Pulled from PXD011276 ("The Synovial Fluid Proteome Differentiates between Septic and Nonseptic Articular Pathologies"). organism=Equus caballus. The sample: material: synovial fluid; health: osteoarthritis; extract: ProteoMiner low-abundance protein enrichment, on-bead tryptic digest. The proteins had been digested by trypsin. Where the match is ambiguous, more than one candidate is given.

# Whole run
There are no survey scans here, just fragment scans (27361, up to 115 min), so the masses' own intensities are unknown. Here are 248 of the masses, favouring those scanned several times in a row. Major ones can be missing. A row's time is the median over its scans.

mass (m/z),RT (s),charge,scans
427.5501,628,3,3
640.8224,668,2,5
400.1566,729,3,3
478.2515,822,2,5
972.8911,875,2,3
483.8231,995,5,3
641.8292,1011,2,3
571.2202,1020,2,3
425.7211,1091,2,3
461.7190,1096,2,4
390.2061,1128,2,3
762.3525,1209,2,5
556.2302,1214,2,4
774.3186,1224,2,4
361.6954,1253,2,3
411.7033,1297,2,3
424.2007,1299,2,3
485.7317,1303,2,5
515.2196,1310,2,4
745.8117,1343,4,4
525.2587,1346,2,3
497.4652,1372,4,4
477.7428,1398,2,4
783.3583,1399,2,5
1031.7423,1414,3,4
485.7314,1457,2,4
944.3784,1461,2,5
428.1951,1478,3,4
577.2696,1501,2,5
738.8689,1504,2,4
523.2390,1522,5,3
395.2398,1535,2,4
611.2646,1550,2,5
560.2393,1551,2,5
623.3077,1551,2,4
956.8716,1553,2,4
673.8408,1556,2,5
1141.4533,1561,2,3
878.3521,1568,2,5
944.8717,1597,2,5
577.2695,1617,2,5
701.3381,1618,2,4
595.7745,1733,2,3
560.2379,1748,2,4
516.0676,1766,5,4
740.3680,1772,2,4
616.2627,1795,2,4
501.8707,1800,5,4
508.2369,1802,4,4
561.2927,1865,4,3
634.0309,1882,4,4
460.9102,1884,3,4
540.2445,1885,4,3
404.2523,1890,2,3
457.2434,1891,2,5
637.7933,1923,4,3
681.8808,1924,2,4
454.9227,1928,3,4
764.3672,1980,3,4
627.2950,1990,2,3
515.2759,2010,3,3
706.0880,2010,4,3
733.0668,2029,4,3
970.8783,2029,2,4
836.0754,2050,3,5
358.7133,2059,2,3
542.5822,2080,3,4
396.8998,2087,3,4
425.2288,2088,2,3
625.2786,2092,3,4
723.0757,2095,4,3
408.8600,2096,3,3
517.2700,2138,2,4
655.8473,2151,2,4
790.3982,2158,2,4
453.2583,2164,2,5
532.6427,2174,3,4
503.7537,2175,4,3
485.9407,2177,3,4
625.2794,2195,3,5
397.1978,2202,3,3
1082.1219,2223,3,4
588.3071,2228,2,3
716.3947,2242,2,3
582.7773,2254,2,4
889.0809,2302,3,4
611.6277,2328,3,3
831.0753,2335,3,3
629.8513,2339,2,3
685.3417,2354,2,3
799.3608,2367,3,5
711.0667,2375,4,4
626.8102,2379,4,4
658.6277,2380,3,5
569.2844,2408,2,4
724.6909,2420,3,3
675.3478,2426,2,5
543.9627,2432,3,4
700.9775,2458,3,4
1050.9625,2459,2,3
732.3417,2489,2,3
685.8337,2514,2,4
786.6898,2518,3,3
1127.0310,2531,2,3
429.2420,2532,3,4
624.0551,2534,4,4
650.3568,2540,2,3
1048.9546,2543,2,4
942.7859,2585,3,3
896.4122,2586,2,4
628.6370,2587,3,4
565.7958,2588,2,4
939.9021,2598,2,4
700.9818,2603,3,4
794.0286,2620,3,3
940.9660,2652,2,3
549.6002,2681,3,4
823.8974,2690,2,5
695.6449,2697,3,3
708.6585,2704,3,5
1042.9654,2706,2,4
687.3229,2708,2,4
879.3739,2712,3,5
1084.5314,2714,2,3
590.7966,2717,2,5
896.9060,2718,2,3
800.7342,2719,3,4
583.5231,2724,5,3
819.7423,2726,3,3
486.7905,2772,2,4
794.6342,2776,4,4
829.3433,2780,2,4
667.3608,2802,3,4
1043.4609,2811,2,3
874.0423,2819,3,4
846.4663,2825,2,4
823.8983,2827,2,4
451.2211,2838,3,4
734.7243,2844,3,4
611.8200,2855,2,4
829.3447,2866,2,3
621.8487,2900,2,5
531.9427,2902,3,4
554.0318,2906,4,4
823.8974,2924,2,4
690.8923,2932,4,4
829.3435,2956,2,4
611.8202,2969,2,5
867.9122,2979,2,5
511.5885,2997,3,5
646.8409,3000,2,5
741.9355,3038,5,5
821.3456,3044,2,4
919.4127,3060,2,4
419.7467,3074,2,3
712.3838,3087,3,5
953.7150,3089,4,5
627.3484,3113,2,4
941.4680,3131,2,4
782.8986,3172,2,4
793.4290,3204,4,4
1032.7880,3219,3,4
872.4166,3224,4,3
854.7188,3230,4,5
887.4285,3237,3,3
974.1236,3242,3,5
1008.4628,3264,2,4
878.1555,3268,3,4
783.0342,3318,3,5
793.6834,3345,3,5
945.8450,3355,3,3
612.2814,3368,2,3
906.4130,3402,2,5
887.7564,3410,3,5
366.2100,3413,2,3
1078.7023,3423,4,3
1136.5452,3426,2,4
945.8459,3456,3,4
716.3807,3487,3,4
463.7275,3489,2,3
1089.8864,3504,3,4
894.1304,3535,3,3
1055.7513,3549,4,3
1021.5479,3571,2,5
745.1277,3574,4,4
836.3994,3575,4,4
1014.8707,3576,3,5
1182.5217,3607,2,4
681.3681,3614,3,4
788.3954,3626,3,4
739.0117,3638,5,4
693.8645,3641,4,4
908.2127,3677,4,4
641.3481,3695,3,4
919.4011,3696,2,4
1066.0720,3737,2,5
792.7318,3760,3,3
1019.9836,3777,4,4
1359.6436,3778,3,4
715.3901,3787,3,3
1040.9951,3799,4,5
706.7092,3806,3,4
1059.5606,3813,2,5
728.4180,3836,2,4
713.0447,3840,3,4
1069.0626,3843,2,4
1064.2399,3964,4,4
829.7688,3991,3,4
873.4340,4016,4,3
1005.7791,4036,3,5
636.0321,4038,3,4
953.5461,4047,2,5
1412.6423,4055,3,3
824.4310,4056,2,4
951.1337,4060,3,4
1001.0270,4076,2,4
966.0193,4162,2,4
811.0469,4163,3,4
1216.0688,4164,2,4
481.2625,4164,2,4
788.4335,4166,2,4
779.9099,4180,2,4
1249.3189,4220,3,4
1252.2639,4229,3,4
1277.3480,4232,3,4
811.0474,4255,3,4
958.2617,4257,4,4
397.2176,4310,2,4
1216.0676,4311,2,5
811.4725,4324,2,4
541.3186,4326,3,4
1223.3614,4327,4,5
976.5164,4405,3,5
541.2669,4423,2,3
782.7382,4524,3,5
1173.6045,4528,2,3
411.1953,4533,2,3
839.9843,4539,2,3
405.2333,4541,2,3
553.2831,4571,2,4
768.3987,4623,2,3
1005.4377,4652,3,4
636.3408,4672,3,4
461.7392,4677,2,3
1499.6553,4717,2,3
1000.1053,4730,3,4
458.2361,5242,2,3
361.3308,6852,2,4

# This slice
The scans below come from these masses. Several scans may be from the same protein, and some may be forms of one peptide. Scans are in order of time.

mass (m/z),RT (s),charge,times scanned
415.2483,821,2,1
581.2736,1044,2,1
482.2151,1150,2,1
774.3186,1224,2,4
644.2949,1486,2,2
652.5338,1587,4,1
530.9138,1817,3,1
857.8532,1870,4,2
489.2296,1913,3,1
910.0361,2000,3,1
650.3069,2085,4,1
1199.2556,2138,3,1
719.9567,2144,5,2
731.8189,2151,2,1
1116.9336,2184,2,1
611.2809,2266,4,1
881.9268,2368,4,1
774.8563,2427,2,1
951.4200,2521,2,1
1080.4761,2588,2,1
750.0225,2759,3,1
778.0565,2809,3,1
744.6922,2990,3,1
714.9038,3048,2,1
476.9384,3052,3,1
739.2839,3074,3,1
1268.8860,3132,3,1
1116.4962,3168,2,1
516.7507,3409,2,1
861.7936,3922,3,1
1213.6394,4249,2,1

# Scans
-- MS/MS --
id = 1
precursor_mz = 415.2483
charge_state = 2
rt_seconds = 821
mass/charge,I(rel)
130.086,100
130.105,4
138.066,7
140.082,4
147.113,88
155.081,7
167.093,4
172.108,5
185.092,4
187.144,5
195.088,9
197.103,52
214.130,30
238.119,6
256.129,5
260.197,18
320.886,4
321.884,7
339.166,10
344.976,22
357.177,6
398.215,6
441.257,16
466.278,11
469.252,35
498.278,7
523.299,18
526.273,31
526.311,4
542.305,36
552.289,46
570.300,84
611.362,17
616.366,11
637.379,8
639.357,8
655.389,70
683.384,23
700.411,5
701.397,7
Annotation: y1 (147.11); y2 (260.20); y6 (616.37); b2 (214.13); b4 (398.22); b5 (469.25); b6 (570.30); b7 (683.38); y1-NH3 (130.09); b2-NH3 (197.10); b6-H2O (552.29); a5 (441.26); a6 (542.31); a7 (655.39); PS internal (185.09); PSA-H2O internal (238.12); PSA internal (256.13); PSAT internal (357.18)
Top hit: GRPSATLK
Match confidence: 99%

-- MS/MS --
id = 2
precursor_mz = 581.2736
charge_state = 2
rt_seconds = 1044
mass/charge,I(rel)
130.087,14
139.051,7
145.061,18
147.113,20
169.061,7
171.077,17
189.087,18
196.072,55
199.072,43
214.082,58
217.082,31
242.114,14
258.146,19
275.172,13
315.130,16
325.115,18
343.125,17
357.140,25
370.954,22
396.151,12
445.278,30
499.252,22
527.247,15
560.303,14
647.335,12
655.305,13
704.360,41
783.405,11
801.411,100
Annotation: y1 (147.11); y2 (275.17); y4 (445.28); y5 (560.30); y6 (647.34); y7 (704.36); y8 (801.41); b2 (145.06); y1-NH3 (130.09); y2-NH3 (258.15); y8-H2O (783.41); b3-H2O (214.08); b4-H2O (343.13); SE-CO internal (189.09); SE-H2O internal (199.07); SE internal (217.08); PGS internal (242.11); PGSD internal (357.14); PGSDGL internal (527.25)
Top hit: GSSEPGSDGLQK
Match confidence: 99%

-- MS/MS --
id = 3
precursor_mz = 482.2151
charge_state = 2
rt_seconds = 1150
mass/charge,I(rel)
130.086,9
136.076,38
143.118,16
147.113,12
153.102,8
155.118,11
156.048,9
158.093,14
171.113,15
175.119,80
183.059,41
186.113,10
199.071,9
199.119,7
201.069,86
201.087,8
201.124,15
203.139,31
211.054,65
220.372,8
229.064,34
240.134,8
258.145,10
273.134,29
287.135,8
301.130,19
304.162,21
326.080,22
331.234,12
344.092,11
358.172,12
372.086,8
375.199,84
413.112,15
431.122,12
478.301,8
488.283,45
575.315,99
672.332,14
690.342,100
Annotation: none
Top hit: unidentified

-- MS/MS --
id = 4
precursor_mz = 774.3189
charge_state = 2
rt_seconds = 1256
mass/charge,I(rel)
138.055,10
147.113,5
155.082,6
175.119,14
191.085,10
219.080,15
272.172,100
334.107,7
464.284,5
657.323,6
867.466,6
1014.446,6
Annotation: y1 (175.12); y2 (272.17); y10 (1014.45); b2 (219.08); b3 (334.11); b2-CH4SO (155.08); a2 (191.09)
Top hit: M[Oxidation]ADEAGSEAGPEDPR
Match confidence: 90%

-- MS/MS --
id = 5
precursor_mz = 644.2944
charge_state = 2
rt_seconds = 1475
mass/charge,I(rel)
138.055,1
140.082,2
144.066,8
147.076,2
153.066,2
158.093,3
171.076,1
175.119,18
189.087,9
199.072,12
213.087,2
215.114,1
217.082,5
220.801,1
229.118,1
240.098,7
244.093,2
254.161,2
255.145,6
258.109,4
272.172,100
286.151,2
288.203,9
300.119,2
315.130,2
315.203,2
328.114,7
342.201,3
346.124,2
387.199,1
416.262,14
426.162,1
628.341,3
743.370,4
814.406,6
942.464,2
Annotation: y1 (175.12); y2 (272.17); y3 (387.20); y5 (628.34); y6 (743.37); y7 (814.41); y8 (942.46); b2 (217.08); b3 (346.12); y1-NH3 (158.09); y2-H2O (254.16); y2-NH3 (255.15); b2-H2O (199.07); b3-H2O (328.11); a2 (189.09); DP internal (213.09); ID internal (229.12); EQ-H2O internal (240.10); DQ internal (244.09); EQ internal (258.11); QAD internal (315.13)
Top hit: DTEQADQIDPR
Match confidence: 99%

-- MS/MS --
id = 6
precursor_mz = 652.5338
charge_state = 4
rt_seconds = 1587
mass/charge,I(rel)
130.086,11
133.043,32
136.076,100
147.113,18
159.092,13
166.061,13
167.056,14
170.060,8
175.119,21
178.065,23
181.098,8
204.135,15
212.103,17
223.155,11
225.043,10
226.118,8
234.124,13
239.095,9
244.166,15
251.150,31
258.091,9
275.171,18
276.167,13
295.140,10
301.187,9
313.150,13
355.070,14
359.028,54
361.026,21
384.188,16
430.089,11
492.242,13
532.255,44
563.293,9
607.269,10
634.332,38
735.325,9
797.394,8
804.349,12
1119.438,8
Annotation: y1 (147.11); y2 (204.14); y3 (275.17); y5 (532.26); b2 (251.15); b5 (563.29); b6 (634.33); b7 (797.39); y1-NH3 (130.09); a2 (223.16); PC[Carbamidomethyl] internal (258.09); PSQ-H2O internal (295.14); PSQ internal (313.15); PSQA internal (384.19); immonium C(cam) (133.04); immonium Y (136.08)
Top hit: LHPSQAYC[Carbamidomethyl]TDDNEC[Carbamidomethyl]LRDPC[Carbamidomethyl]AGK
Match confidence: 90%

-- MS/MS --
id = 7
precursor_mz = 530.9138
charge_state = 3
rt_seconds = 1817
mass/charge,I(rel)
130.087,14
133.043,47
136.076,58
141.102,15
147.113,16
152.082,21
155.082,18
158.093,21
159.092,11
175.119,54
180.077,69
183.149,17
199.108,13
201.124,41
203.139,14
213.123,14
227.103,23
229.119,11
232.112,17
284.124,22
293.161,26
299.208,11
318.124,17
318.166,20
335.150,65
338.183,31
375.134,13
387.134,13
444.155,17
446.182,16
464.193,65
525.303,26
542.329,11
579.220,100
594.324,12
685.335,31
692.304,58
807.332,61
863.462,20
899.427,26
Annotation: y1 (175.12); y2 (335.15); y3 (464.19); y4 (579.22); y5 (692.30); y6 (807.33); b3 (299.21); b5 (525.30); b6 (685.34); b8 (899.43); y1-NH3 (158.09); y2-NH3 (318.12); y3-H2O (446.18); b3-H2O^2+ (141.10); GP internal (155.08); PE-CO internal (199.11); DI-CO internal (201.12); PE internal (227.10); DI internal (229.12); GPE internal (284.12); C[Carbamidomethyl]VD internal (375.13); PEC[Carbamidomethyl] internal (387.13); GPEC[Carbamidomethyl] internal (444.16); immonium C(cam) (133.04)
Top hit: KIGPEC[Carbamidomethyl]VDIDEC[Carbamidomethyl]R
Match confidence: 99%

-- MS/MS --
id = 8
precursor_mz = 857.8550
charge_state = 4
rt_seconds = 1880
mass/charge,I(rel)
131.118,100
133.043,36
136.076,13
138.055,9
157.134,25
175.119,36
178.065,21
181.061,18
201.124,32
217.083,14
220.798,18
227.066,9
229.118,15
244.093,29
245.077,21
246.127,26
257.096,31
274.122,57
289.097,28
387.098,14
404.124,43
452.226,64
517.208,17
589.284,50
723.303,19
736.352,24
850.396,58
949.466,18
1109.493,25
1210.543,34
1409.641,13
Annotation: y1 (175.12); y4 (452.23); y5 (589.28); y6 (736.35); y7 (850.40); y8 (949.47); y9 (1109.49); y10 (1210.54); y12 (1409.64); b2 (274.12); b4 (517.21); DI-CO internal (201.12); ES internal (217.08); DE-H2O internal (227.07); DI internal (229.12); QD internal (244.09); DE internal (245.08); C[Carbamidomethyl]Q internal (289.10); C[Carbamidomethyl]QD internal (404.12); immonium C(cam) (133.04); immonium Y (136.08)
Top hit: LC[Carbamidomethyl]QDIDEC[Carbamidomethyl]ESGAHQC[Carbamidomethyl]SEAQTC[Carbamidomethyl]VNFHGGYR
Match confidence: 90%

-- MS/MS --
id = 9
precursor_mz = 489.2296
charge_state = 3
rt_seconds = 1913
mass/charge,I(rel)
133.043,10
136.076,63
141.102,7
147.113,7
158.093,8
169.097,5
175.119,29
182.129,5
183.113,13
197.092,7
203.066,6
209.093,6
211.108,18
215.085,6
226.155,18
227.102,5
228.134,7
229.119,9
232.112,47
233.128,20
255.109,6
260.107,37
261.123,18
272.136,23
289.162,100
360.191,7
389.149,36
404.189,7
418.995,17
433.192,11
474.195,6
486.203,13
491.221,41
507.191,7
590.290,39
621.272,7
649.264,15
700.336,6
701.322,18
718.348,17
Annotation: y1 (175.12); y2 (289.16); y3 (404.19); y4 (491.22); y5 (590.29); y6 (718.35); b2 (260.11); b3 (389.15); b4 (486.20); b5 (649.26); y1-NH3 (158.09); y2-NH3 (272.14); y4-NH3 (474.20); y6-H2O (700.34); y6-NH3 (701.32); a1 (133.04); a2 (232.11); a5 (621.27); SD internal (203.07); EP-H2O internal (209.09); VE-H2O internal (211.11); EP internal (227.10); VQ internal (228.13); VE internal (229.12); PY-CO internal (233.13); PY internal (261.12); PYV internal (360.19); immonium Y (136.08)
Top hit: C[Carbamidomethyl]VEPYVQVSDNR
Match confidence: 99%

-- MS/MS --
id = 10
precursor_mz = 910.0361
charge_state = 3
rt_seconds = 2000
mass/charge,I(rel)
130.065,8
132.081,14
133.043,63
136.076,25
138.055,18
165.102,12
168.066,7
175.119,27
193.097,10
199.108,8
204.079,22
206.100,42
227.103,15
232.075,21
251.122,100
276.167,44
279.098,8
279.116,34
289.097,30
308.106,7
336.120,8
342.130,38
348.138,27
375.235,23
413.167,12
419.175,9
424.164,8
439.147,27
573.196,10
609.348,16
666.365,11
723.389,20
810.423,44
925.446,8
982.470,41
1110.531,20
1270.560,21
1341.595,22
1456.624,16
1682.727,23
Annotation: y1 (175.12); y2 (276.17); y3 (375.24); y5 (609.35); y6 (666.37); y7 (723.39); y8 (810.42); y9 (925.45); y10 (982.47); y11 (1110.53); y12 (1270.56); y13 (1341.60); y14 (1456.62); y16 (1682.73); b2 (279.12); b3 (439.15); a2 (251.12); PE-CO internal (199.11); C[Carbamidomethyl]A-CO internal (204.08); PE internal (227.10); C[Carbamidomethyl]A internal (232.08); YD internal (279.10); C[Carbamidomethyl]Q internal (289.10); FC[Carbamidomethyl] internal (308.11); GYD internal (336.12); PED internal (342.13); PEDA internal (413.17); PEDAC[Carbamidomethyl] internal (573.20); immonium C(cam) (133.04); immonium Y (136.08)
Top hit: MFC[Carbamidomethyl]AGYDSNPEDAC[Carbamidomethyl]QGDSGGPHVTR
Match confidence: 99%

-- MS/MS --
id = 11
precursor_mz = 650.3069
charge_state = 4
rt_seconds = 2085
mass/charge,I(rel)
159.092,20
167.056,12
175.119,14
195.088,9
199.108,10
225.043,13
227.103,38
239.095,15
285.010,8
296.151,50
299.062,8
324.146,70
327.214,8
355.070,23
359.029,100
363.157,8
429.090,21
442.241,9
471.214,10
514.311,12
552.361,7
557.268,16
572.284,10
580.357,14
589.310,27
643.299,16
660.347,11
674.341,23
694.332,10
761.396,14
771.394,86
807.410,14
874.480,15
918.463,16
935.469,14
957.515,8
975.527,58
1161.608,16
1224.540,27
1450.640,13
Annotation: y5 (514.31); y6 (674.34); y7 (771.39); y8 (918.46); b3 (327.21); b4 (442.24); b5 (557.27); b6 (694.33); b7 (807.41); b8 (935.47); b10 (1224.54); b12 (1450.64); PC[Carbamidomethyl]GR internal (471.21)
Top hit: RLGDDHLQC[Carbamidomethyl]EPEVMFPC[Carbamidomethyl]GRPGK
Match confidence: 99%

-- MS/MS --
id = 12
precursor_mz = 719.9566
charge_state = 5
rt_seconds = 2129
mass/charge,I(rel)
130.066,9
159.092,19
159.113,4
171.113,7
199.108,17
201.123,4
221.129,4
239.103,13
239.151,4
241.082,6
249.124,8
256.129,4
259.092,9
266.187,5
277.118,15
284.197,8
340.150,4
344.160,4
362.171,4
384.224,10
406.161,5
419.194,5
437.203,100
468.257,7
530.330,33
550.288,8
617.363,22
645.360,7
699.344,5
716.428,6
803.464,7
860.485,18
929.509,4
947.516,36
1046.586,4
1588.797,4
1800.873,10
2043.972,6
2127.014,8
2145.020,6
Annotation: y5 (530.33); y6 (617.36); y7 (716.43); y8 (803.46); y9 (860.49); y10 (947.52); y11 (1046.59); b4 (468.26); b7 (699.34); b15 (1588.80); b17 (1800.87); b19 (2043.97); b20 (2145.02); y10-H2O (929.51); b2-NH3 (239.15); b20-H2O (2127.01); TF-CO internal (221.13); EE-H2O internal (241.08); TF internal (249.12); PGT internal (256.13); EE internal (259.09); FE internal (277.12); PGTK internal (384.22); FEE internal (406.16); immonium W (159.09)
Top hit: VRPDSSGHGNTRPINPDWGTFEEVSGSVSPGTKK
Match confidence: 90%

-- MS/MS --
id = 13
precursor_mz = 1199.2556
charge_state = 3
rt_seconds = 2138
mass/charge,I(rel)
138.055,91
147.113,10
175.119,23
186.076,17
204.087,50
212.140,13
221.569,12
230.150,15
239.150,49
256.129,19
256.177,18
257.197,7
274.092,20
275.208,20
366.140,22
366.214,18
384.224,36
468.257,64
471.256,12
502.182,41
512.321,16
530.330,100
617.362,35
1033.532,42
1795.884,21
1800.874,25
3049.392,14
Same neutral mass as scan 12, in a different charge state and at about the same time. Shared peaks include that scan's b4, b17, y5 and y6.
Annotation: y1 (147.11); y2 (275.21); y5 (530.33); y6 (617.36); y17 (1795.88); b2 (256.18); b4 (468.26); b17 (1800.87); y2-H2O (257.20); y5-H2O (512.32); b2-NH3 (239.15); b29-NH3 (3049.39); TK-H2O internal (212.14); TK internal (230.15); PGT internal (256.13); PGTK internal (384.22)
Top hit: VRPDSSGHGNTRPINPDWGTFEEVSGSVSPGTKK
Match confidence: 60%
Competing matches: something else (prob. 40%)

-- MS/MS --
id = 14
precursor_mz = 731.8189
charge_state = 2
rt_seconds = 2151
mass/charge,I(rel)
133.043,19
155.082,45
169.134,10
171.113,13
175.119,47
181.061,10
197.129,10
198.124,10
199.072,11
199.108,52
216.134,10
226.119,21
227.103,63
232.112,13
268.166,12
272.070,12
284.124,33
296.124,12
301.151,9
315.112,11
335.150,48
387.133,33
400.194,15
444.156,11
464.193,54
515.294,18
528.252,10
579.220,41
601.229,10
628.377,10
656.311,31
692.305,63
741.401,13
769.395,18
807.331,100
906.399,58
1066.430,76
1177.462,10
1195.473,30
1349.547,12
Relative to scan 7, the neutral mass is about 128.10 Da lighter. Shared peaks include that scan's y1, y2, y3, y4, y5 and y6. Shifted by that mass: scan 7's b3 to 171.11 (b2 here).
Annotation: y1 (175.12); y2 (335.15); y3 (464.19); y4 (579.22); y5 (692.31); y6 (807.33); y7 (906.40); y8 (1066.43); y9 (1195.47); y11 (1349.55); b2 (171.11); b3 (268.17); b6 (656.31); y9-H2O (1177.46); GP internal (155.08); PE-CO internal (199.11); PE internal (227.10); GPE internal (284.12); PEC[Carbamidomethyl] internal (387.13); GPEC[Carbamidomethyl] internal (444.16); PEC[Carbamidomethyl]VD internal (601.23); immonium C(cam) (133.04)
Top hit: IGPEC[Carbamidomethyl]VDIDEC[Carbamidomethyl]R
Match confidence: 99%

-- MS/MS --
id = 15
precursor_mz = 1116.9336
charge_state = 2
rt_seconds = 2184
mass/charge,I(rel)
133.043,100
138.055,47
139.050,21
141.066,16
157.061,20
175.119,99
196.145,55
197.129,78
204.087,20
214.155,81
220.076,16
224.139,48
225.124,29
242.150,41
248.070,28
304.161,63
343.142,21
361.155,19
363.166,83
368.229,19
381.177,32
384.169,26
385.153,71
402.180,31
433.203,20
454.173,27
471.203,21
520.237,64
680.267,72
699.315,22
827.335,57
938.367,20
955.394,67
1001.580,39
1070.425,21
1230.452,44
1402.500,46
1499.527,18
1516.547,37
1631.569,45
Annotation: y1 (175.12); y2 (304.16); y3 (433.20); y4 (520.24); y5 (680.27); y6 (827.34); y7 (955.39); y8 (1070.43); y9 (1230.45); y11 (1402.50); y12 (1516.55); y13 (1631.57); b2 (242.15); b3 (402.18); y7-NH3 (938.37); y12-NH3 (1499.53); b2-H2O (224.14); b2-NH3 (225.12); b3-H2O (384.17); b3-NH3 (385.15); b4-H2O (471.20); b6-H2O (699.32); a2 (214.16); C[Carbamidomethyl]S-CO internal (220.08); C[Carbamidomethyl]S internal (248.07); LC[Carbamidomethyl]S-H2O internal (343.14); LC[Carbamidomethyl]S internal (361.16); immonium C(cam) (133.04)
Top hit: QLC[Carbamidomethyl]SLDNGDC[Carbamidomethyl]DQFC[Carbamidomethyl]SEER
Match confidence: 99%

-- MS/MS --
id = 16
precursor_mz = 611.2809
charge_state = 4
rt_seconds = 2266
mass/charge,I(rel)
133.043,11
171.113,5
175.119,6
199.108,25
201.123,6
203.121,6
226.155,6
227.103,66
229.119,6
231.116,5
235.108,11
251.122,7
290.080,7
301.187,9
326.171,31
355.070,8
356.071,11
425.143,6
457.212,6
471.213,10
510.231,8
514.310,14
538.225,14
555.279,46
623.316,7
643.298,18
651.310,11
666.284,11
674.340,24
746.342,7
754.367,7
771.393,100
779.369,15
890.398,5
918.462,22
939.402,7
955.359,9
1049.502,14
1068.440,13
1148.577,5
Against scan 11, this peptide measures about 156.10 Da lighter. The peaks in common include that scan's y5, y6, y7 and y8. Moved by the same mass: that scan's b3 to 171.11 (b2 here), b6 to 538.23 (b5 here), b7 to 651.31 (b6 here), b8 to 779.37 (b7 here), b10 to 1068.44 (b9 here).
Annotation: y3 (301.19); y5 (514.31); y6 (674.34); y7 (771.39); y8 (918.46); y9 (1049.50); y10 (1148.58); b2 (171.11); b5 (538.23); b6 (651.31); b7 (779.37); b8 (939.40); b9 (1068.44); y7-NH3 (754.37); a5 (510.23); a6 (623.32); EP-CO internal (199.11); EV-CO internal (201.12); VM-CO internal (203.12); EP internal (227.10); EV internal (229.12); VM internal (231.12); C[Carbamidomethyl]E internal (290.08); PEV internal (326.17); GDDH internal (425.14); PEVM internal (457.21); PC[Carbamidomethyl]GR internal (471.21); immonium C(cam) (133.04)
Top hit: LGDDHLQC[Carbamidomethyl]EPEVMFPC[Carbamidomethyl]GRPGK
Match confidence: 99%

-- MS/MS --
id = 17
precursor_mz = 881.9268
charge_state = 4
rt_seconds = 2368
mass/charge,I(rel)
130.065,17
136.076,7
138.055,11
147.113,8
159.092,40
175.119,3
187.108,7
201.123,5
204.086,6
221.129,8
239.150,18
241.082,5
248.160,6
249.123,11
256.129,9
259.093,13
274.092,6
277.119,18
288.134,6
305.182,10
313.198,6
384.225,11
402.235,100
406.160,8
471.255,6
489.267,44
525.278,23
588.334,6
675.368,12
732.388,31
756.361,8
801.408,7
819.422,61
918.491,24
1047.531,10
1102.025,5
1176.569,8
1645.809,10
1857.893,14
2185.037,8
Annotation: y1 (147.11); y2 (248.16); y3 (305.18); y4 (402.24); y5 (489.27); y6 (588.33); y7 (675.37); y8 (732.39); y9 (819.42); y10 (918.49); y11 (1047.53); y12 (1176.57); b2 (313.20); b4 (525.28); b7 (756.36); b15 (1645.81); b17 (1857.89); y4-H2O (384.23); y5-H2O (471.26); y9-H2O (801.41); VS internal (187.11); TF-CO internal (221.13); EE-H2O internal (241.08); TF internal (249.12); PGT internal (256.13); EE internal (259.09); FE internal (277.12); FEE internal (406.16); immonium W (159.09)
Top hit: [Carbamidomethyl]-VRPDSSGHGNTRPINPDWGTFEEVSGSVSPGTK
Match confidence: 75%
Competing matches: something else (prob. 25%)

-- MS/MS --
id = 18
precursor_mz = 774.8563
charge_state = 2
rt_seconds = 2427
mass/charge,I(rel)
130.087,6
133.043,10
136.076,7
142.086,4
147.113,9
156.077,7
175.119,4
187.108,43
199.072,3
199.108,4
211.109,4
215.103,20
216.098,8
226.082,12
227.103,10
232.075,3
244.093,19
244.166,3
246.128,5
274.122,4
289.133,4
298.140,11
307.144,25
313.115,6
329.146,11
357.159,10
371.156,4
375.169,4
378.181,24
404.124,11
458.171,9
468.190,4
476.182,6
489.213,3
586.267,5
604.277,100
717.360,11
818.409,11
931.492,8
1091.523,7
Annotation: y1 (147.11); y2 (307.14); y3 (378.18); y5 (604.28); y6 (717.36); y7 (818.41); y8 (931.49); y9 (1091.52); b2 (215.10); b3 (329.15); y1-NH3 (130.09); y2-H2O (289.13); y4-H2O (489.21); y5-H2O (586.27); a2 (187.11); PE-CO internal (199.11); NE-CO internal (216.10); NE-H2O internal (226.08); PE internal (227.10); AC[Carbamidomethyl] internal (232.08); NE internal (244.09); C[Carbamidomethyl]L-CO internal (246.13); C[Carbamidomethyl]L internal (274.12); PEA internal (298.14); C[Carbamidomethyl]LT-H2O internal (357.16); C[Carbamidomethyl]LT internal (375.17); NEC[Carbamidomethyl] internal (404.12); PEAC[Carbamidomethyl] internal (458.17); immonium C(cam) (133.04)
Top hit: DVNEC[Carbamidomethyl]LTIPEAC[Carbamidomethyl]K
Match confidence: 99%

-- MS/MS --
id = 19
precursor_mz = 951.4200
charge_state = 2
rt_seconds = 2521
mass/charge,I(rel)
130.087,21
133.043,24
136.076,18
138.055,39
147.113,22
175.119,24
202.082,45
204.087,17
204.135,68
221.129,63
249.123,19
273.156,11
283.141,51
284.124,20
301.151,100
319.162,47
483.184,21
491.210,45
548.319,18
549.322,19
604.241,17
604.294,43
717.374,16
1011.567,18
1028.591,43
Annotation: y1 (147.11); y2 (204.14); y3 (319.16); y5 (491.21); y6 (604.29); y7 (717.37); b2 (202.08); b3 (301.15); y1-NH3 (130.09); b3-H2O (283.14); b3-NH3 (284.12); a3 (273.16); immonium C(cam) (133.04); immonium Y (136.08)
Top hit: NSVVC[Carbamidomethyl]SC[Carbamidomethyl]ASGYILGDN[Deamidated]GK
Match confidence: 90%

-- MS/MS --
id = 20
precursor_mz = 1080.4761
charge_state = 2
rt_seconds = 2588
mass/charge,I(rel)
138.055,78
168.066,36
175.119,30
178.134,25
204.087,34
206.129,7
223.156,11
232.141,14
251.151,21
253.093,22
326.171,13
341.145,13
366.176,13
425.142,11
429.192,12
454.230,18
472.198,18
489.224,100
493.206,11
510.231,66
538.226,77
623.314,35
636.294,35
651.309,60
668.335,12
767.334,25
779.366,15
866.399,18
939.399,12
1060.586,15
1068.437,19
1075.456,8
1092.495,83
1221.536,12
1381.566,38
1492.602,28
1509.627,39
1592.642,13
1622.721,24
Relative to scan 16, this peptide measures about 282.16 Da lighter. The peaks in common include that scan's b5, b6, b7, b8 and b9. Shifted by that mass: scan 16's y7 to 489.22 (y4 here), y8 to 636.29 (y5 here), y9 to 767.33 (y6 here).
Annotation: y1 (175.12); y2 (232.14); y4 (489.22); y5 (636.29); y6 (767.33); y7 (866.40); y9 (1092.50); y10 (1221.54); y11 (1381.57); y12 (1509.63); y13 (1622.72); b5 (538.23); b6 (651.31); b7 (779.37); b8 (939.40); b9 (1068.44); y4-NH3 (472.20); y12-NH3 (1492.60); a5 (510.23); a6 (623.31); HL-CO internal (223.16); HL internal (251.15); DH internal (253.09); PEV internal (326.17); DHL internal (366.18); GDDH internal (425.14)
Top hit: LGDDHLQC[Carbamidomethyl]EPEVMFPC[Carbamidomethyl]GR
Match confidence: 90%

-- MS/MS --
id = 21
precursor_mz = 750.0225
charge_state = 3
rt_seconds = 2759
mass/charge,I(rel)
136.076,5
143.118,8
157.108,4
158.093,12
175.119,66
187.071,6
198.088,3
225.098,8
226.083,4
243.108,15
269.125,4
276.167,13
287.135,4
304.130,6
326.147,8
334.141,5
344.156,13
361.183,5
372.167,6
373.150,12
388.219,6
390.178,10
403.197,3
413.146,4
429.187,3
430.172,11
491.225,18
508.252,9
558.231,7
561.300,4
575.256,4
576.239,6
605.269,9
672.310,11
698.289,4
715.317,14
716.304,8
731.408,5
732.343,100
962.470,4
Annotation: y1 (175.12); y2 (276.17); y5 (561.30); y7 (731.41); y9 (962.47); y1-H2O (157.11); y1-NH3 (158.09)
Top hit: TMHNLVSENM[Oxidation]LC[Carbamidomethyl]AGILGDTR
Match confidence: 75%
Competing matches: TM[Oxidation]HNLVSENMLC[Carbamidomethyl]AGILGDTR (prob. 15%)
The peaks do not settle the modification site.

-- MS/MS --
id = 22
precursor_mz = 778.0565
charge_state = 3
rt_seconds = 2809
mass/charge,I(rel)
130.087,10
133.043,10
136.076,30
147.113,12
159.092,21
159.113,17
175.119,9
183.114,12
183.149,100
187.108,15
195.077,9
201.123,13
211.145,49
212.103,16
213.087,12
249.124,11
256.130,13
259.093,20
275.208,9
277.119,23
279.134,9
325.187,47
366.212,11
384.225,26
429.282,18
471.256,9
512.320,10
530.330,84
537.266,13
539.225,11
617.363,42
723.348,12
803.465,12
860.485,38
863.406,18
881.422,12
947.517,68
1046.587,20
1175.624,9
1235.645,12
Compared with scan 12, this peptide measures about 1263.60 Da lighter. Shared peaks include that scan's y5, y6, y8, y9, y10 and y11. Moved by the same mass: scan 12's b17 to 537.27 (b5 here), b20 to 881.42 (b8 here).
Annotation: y1 (147.11); y2 (275.21); y5 (530.33); y6 (617.36); y8 (803.47); y9 (860.49); y10 (947.52); y11 (1046.59); y12 (1175.62); b2 (211.15); b3 (325.19); b5 (537.27); b6 (723.35); b8 (881.42); y1-NH3 (130.09); y5-H2O (512.32); b8-H2O (863.41); a2 (183.15); VS-CO internal (159.11); VS internal (187.11); NP internal (212.10); PD internal (213.09); TF internal (249.12); PGT internal (256.13); EE internal (259.09); FE internal (277.12); PGTK internal (384.23); immonium W (159.09)
Top hit: PINPDWGTFEEVSGSVSPGTKK
Match confidence: 99%

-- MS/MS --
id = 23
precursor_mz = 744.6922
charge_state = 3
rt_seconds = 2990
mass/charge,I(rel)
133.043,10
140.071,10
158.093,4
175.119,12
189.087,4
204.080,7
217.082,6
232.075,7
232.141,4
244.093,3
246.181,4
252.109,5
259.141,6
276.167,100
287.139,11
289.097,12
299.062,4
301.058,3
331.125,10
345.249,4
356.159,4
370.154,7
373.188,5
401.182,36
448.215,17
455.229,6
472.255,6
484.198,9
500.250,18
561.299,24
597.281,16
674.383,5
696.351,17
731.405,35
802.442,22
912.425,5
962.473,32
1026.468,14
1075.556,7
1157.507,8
Annotation: y1 (175.12); y2 (276.17); y4 (448.22); y5 (561.30); y6 (674.38); y7 (731.41); y8 (802.44); y9 (962.47); y10 (1075.56); b3 (370.15); b4 (484.20); b5 (597.28); b6 (696.35); b8 (912.43); b9 (1026.47); b10 (1157.51); y1-NH3 (158.09); y2-NH3 (259.14); SE-CO internal (189.09); C[Carbamidomethyl]A-CO internal (204.08); SE internal (217.08); C[Carbamidomethyl]A internal (232.08); EN internal (244.09); HN internal (252.11); C[Carbamidomethyl]AG internal (289.10); SEN internal (331.13); immonium C(cam) (133.04)
Top hit: TMHNLVSENMLC[Carbamidomethyl]AGILGDTR
Match confidence: 99%

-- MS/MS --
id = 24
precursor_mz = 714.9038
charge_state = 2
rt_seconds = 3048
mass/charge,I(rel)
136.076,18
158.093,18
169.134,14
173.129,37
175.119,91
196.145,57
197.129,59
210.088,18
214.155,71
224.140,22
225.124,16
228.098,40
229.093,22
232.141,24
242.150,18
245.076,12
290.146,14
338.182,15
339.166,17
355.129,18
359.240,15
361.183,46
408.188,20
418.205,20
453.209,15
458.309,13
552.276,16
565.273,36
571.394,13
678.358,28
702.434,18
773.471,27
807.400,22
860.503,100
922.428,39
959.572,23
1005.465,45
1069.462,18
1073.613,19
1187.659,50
Annotation: y1 (175.12); y3 (359.24); y4 (458.31); y5 (571.39); y6 (702.43); y7 (773.47); y8 (860.50); y9 (959.57); y10 (1073.61); y11 (1187.66); b2 (242.15); y1-NH3 (158.09); b2-H2O (224.14); b2-NH3 (225.12); b3-H2O (338.18); b3-NH3 (339.17); b4-NH3 (453.21); b5-NH3 (552.28); a2 (214.16); NN internal (229.09)
Top hit: QINNVSAMLVLAR
Match confidence: 99%

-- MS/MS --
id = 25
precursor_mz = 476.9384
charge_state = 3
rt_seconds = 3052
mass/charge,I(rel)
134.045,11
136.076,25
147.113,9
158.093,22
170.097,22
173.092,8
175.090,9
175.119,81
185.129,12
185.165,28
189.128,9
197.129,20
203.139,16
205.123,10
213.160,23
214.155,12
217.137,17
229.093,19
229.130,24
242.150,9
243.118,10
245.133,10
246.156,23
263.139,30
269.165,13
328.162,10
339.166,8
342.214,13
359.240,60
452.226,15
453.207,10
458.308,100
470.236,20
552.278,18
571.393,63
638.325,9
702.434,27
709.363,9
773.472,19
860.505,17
Same neutral mass as scan 24, at another charge and at about the same time. Shared peaks include scan 24's b2, y1, y3, y4, y5, y6, y7 and y8.
Annotation: y1 (175.12); y2 (246.16); y3 (359.24); y4 (458.31); y5 (571.39); y6 (702.43); y7 (773.47); y8 (860.51); b2 (242.15); b4 (470.24); y1-NH3 (158.09); y2-NH3 (229.13); y3-NH3 (342.21); b3-NH3 (339.17); b4-H2O (452.23); b4-NH3 (453.21); b5-NH3 (552.28); b6-H2O (638.33); b7-H2O (709.36); a2 (214.16); LA internal (185.13); LV-CO internal (185.17); LV internal (213.16); ML-CO internal (217.14); NN internal (229.09); ML internal (245.13); NNV internal (328.16)
Top hit: QINNVSAMLVLAR
Match confidence: 99%

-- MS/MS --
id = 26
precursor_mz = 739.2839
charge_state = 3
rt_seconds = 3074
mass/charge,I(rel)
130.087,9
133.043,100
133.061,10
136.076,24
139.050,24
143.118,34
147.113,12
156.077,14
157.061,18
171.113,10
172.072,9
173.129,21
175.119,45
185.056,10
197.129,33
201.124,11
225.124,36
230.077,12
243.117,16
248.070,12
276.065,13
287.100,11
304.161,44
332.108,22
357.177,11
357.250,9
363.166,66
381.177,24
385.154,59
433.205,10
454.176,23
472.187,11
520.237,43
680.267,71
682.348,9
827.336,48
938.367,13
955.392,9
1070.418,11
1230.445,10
Relative to scan 15, the neutral mass is about 17.02 Da lighter. Recurring here: that scan's y2, y3, y4, y5, y6, y7, y8 and y9. Moved by the same mass: scan 15's b2 to 225.12, b3 to 385.15.
Annotation: y1 (175.12); y2 (304.16); y3 (433.21); y4 (520.24); y5 (680.27); y6 (827.34); y7 (955.39); y8 (1070.42); y9 (1230.45); b2 (225.12); b3 (385.15); b4 (472.19); y7-NH3 (938.37); b4-H2O (454.18); a2 (197.13); NG internal (172.07); SL-CO internal (173.13); SL internal (201.12); DN internal (230.08); C[Carbamidomethyl]S internal (248.07); DC[Carbamidomethyl] internal (276.07); DNG internal (287.10); immonium C(cam) (133.04)
Top hit: [Gln->pyro-Glu]-QLC[Carbamidomethyl]SLDNGDC[Carbamidomethyl]DQFC[Carbamidomethyl]SEER
Match confidence: 99%

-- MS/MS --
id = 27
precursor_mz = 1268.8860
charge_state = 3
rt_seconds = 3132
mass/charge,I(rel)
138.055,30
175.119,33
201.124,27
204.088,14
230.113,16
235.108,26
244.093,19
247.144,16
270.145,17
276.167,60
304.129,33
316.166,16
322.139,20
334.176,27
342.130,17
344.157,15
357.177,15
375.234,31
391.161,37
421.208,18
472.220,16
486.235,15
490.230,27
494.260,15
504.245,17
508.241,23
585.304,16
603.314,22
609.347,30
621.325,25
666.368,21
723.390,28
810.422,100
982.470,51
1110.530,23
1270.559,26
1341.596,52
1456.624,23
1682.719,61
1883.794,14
Against scan 10, the neutral mass is about 1076.55 Da heavier. The peaks in common include that scan's y7, y8, y10, y11, y12, y13, y14 and y16.
Annotation: y1 (175.12); y2 (276.17); y3 (375.23); y5 (609.35); y6 (666.37); y7 (723.39); y8 (810.42); y10 (982.47); y11 (1110.53); y12 (1270.56); y13 (1341.60); y14 (1456.62); y16 (1682.72); y18 (1883.79); b2 (201.12); b6 (621.33); b3-H2O (270.15); b4-H2O (357.18); b5-H2O (504.25); b6-H2O (603.31); TQ internal (230.11); SF internal (235.11); FV internal (247.14); SSF-H2O internal (304.13); SFV-H2O internal (316.17); SSF internal (322.14); SFV internal (334.18); PED internal (342.13); TQN internal (344.16); SSFV internal (421.21)
Top hit: LSSSFVITQNMFC[Carbamidomethyl]AGYDSNPEDAC[Carbamidomethyl]QGDSGGPHVTR
Match confidence: 90%

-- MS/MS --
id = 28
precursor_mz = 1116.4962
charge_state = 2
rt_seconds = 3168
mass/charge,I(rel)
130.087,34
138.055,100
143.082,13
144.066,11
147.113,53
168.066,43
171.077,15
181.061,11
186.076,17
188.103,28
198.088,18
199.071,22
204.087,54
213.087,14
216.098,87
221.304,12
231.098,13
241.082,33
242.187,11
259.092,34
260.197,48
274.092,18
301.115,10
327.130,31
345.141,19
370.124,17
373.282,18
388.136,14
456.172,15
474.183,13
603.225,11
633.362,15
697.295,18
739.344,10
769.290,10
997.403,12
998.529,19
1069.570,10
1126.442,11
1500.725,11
Annotation: y1 (147.11); y2 (260.20); y3 (373.28); y5 (633.36); y8 (998.53); y9 (1069.57); y13 (1500.73); b2 (216.10); b3 (345.14); b4 (474.18); b5 (603.23); y1-NH3 (130.09); y2-H2O (242.19); b2-H2O (198.09); b2-NH3 (199.07); b3-H2O (327.13); b4-H2O (456.17); a2 (188.10); TE-H2O internal (213.09); TE internal (231.10); EE-H2O internal (241.08); EE internal (259.09); EGN internal (301.12); EEE-H2O internal (370.12); EEE internal (388.14)
Top hit: NTEEEEGNEMAHEVEMIIK
Match confidence: 99%

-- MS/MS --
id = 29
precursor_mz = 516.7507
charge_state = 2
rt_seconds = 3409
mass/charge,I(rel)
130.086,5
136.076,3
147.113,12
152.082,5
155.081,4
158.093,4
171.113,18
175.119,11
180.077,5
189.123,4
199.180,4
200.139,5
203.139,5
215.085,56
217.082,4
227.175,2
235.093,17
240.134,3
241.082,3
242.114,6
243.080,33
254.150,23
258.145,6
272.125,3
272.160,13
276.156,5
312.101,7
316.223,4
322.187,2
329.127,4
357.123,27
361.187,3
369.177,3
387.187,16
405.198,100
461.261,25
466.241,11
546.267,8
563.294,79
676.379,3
Annotation: y1 (175.12); y2 (322.19); y4 (466.24); y5 (563.29); y6 (676.38); b2 (243.08); b3 (357.12); y1-NH3 (158.09); y5-NH3 (546.27); a2 (215.09); a3 (329.13); PG internal (155.08); PGS internal (242.11)
Top hit: C[Pyro-carbamidomethyl]VNLPGSFR
Match confidence: 75%
Competing matches: something else (prob. 25%)

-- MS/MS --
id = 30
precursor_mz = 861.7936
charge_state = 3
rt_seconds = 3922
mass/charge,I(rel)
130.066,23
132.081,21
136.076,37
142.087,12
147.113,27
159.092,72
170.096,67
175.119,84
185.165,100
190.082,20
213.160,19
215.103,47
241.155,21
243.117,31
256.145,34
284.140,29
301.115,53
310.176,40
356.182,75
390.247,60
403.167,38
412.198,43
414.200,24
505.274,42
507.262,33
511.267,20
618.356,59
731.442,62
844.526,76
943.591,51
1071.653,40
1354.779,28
Annotation: y1 (175.12); y3 (390.25); y4 (505.27); y5 (618.36); y6 (731.44); y7 (844.53); y8 (943.59); y9 (1071.65); y11 (1354.78); b2 (213.16); b3-H2O (310.18); a2 (185.17); VN[Deamidated] internal (215.10); PW-CO internal (256.15); PW internal (284.14); N[Deamidated]GQ internal (301.12); PWQ internal (412.20); N[Deamidated]GQL internal (414.20); PWQV internal (511.27); immonium W (159.09)
Top hit: LVN[Deamidated]GQLTGWGDSPWQVILLDSKR
Match confidence: 70%
Competing matches: LVNGQLTGWGDSPWQVILLDSKR at M+1 (prob. 10%); LVNGQ[Deamidated]LTGWGDSPWQVILLDSKR (prob. 5%)
Either deamidation, or the instrument picked a heavier isotope.

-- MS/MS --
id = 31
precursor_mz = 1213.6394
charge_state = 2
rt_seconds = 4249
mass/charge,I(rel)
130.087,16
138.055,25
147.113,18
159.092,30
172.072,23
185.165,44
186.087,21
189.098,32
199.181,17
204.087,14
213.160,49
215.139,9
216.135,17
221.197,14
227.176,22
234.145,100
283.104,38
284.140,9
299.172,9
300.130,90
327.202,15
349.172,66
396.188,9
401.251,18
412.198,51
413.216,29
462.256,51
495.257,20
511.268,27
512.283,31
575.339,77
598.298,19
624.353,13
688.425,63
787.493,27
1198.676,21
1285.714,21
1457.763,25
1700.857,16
Annotation: y1 (147.11); y2 (234.15); y3 (349.17); y4 (462.26); y5 (575.34); y6 (688.43); y7 (787.49); y10 (1198.68); y11 (1285.71); y13 (1457.76); y15 (1700.86); b2 (213.16); b3 (327.20); b5 (512.28); y1-NH3 (130.09); y2-H2O (216.14); b5-NH3 (495.26); a2 (185.17); NG internal (172.07); GQ internal (186.09); IL-CO internal (199.18); LT internal (215.14); IL internal (227.18); PW internal (284.14); GQL internal (299.17); NGQ internal (300.13); PWQ internal (412.20); NGQL internal (413.22); PWQV internal (511.27); PWQVI internal (624.35); immonium W (159.09)
Top hit: LVNGQLTGWGDSPWQVILLDSK
Match confidence: 99%

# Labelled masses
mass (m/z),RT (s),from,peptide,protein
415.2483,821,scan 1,GRPSATLK,F10
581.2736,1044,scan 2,GSSEPGSDGLQK,FGA
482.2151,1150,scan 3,not assigned,-
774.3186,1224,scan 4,M[Oxidation]ADEAGSEAGPEDPR,FGA
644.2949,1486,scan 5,DTEQADQIDPR,PROC
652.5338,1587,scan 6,LHPSQAYC[Carbamidomethyl]TDDNEC[Carbamidomethyl]LRDPC[Carbamidomethyl]AGK,LTBP2
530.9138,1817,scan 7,KIGPEC[Carbamidomethyl]VDIDEC[Carbamidomethyl]R,EFEMP2
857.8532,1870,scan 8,LC[Carbamidomethyl]QDIDEC[Carbamidomethyl]ESGAHQC[Carbamidomethyl]SEAQTC[Carbamidomethyl]VNFHGGYR,EFEMP2
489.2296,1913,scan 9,C[Carbamidomethyl]VEPYVQVSDNR,EFEMP2
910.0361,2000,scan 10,MFC[Carbamidomethyl]AGYDSNPEDAC[Carbamidomethyl]QGDSGGPHVTR,F10
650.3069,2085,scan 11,RLGDDHLQC[Carbamidomethyl]EPEVMFPC[Carbamidomethyl]GRPGK,PROC
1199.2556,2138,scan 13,VRPDSSGHGNTRPINPDWGTFEEVSGSVSPGTKK (uncertain),"FGA, if the peptide is right"
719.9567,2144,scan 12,VRPDSSGHGNTRPINPDWGTFEEVSGSVSPGTKK,FGA
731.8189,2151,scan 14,IGPEC[Carbamidomethyl]VDIDEC[Carbamidomethyl]R,EFEMP2
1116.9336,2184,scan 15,QLC[Carbamidomethyl]SLDNGDC[Carbamidomethyl]DQFC[Carbamidomethyl]SEER,F10
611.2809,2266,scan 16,LGDDHLQC[Carbamidomethyl]EPEVMFPC[Carbamidomethyl]GRPGK,PROC
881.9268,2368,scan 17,[Carbamidomethyl]-VRPDSSGHGNTRPINPDWGTFEEVSGSVSPGTK (uncertain),"FGA, if the peptide is right"
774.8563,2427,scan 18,DVNEC[Carbamidomethyl]LTIPEAC[Carbamidomethyl]K,EFEMP2
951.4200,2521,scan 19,NSVVC[Carbamidomethyl]SC[Carbamidomethyl]ASGYILGDN[Deamidated]GK,F10
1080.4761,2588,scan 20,LGDDHLQC[Carbamidomethyl]EPEVMFPC[Carbamidomethyl]GR,PROC
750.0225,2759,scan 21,TMHNLVSENM[Oxidation]LC[Carbamidomethyl]AGILGDTR (site uncertain),PROC
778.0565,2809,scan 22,PINPDWGTFEEVSGSVSPGTKK,FGA
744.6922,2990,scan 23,TMHNLVSENMLC[Carbamidomethyl]AGILGDTR,PROC
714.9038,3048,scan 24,QINNVSAMLVLAR,EFEMP2
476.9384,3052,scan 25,QINNVSAMLVLAR,EFEMP2
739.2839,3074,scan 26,[Gln->pyro-Glu]-QLC[Carbamidomethyl]SLDNGDC[Carbamidomethyl]DQFC[Carbamidomethyl]SEER,F10
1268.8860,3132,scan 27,LSSSFVITQNMFC[Carbamidomethyl]AGYDSNPEDAC[Carbamidomethyl]QGDSGGPHVTR,F10
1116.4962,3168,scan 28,NTEEEEGNEMAHEVEMIIK,F10
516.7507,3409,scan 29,C[Pyro-carbamidomethyl]VNLPGSFR (uncertain),"EFEMP2, if the peptide is right"
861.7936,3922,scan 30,LVN[Deamidated]GQLTGWGDSPWQVILLDSKR (uncertain),PROC
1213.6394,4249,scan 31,LVNGQLTGWGDSPWQVILLDSK,PROC

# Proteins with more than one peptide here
- Scans 1, 10, 15, 19, 26, 27 and 28: 6 peptides of Coagulation factor X (F10, F6TDH5). These scans cover residues 127-162, 293-311, 372-379 and 393-427 of its 485 residues.
- Scans 2, 4, 12 and 22: 4 peptides of Fibrinogen alpha chain (FGA, A0A3Q2HTG2). These scans cover residues 453-464, 499-532 and 689-703 of its 733 residues. Scans 13 and 17 may belong here too.
- Scans 5, 11, 16, 20, 21, 23, 30 and 31: 7 peptides of Vitamin K-dependent protein C (PROC, A0A3Q2HDL4). These scans cover residues 189-210, 222-255 and 393-412 of its 478 residues.
- Scans 7, 8, 9, 14, 18, 24 and 25: 6 peptides of EGF-containing fibulin-like extracellular matrix protein 2 (EFEMP2, A0A5F5PL54). These scans cover residues 128-140, 231-243, 354-382, 389-400 and 465-477 of its 517 residues. Scan 29 may belong here too.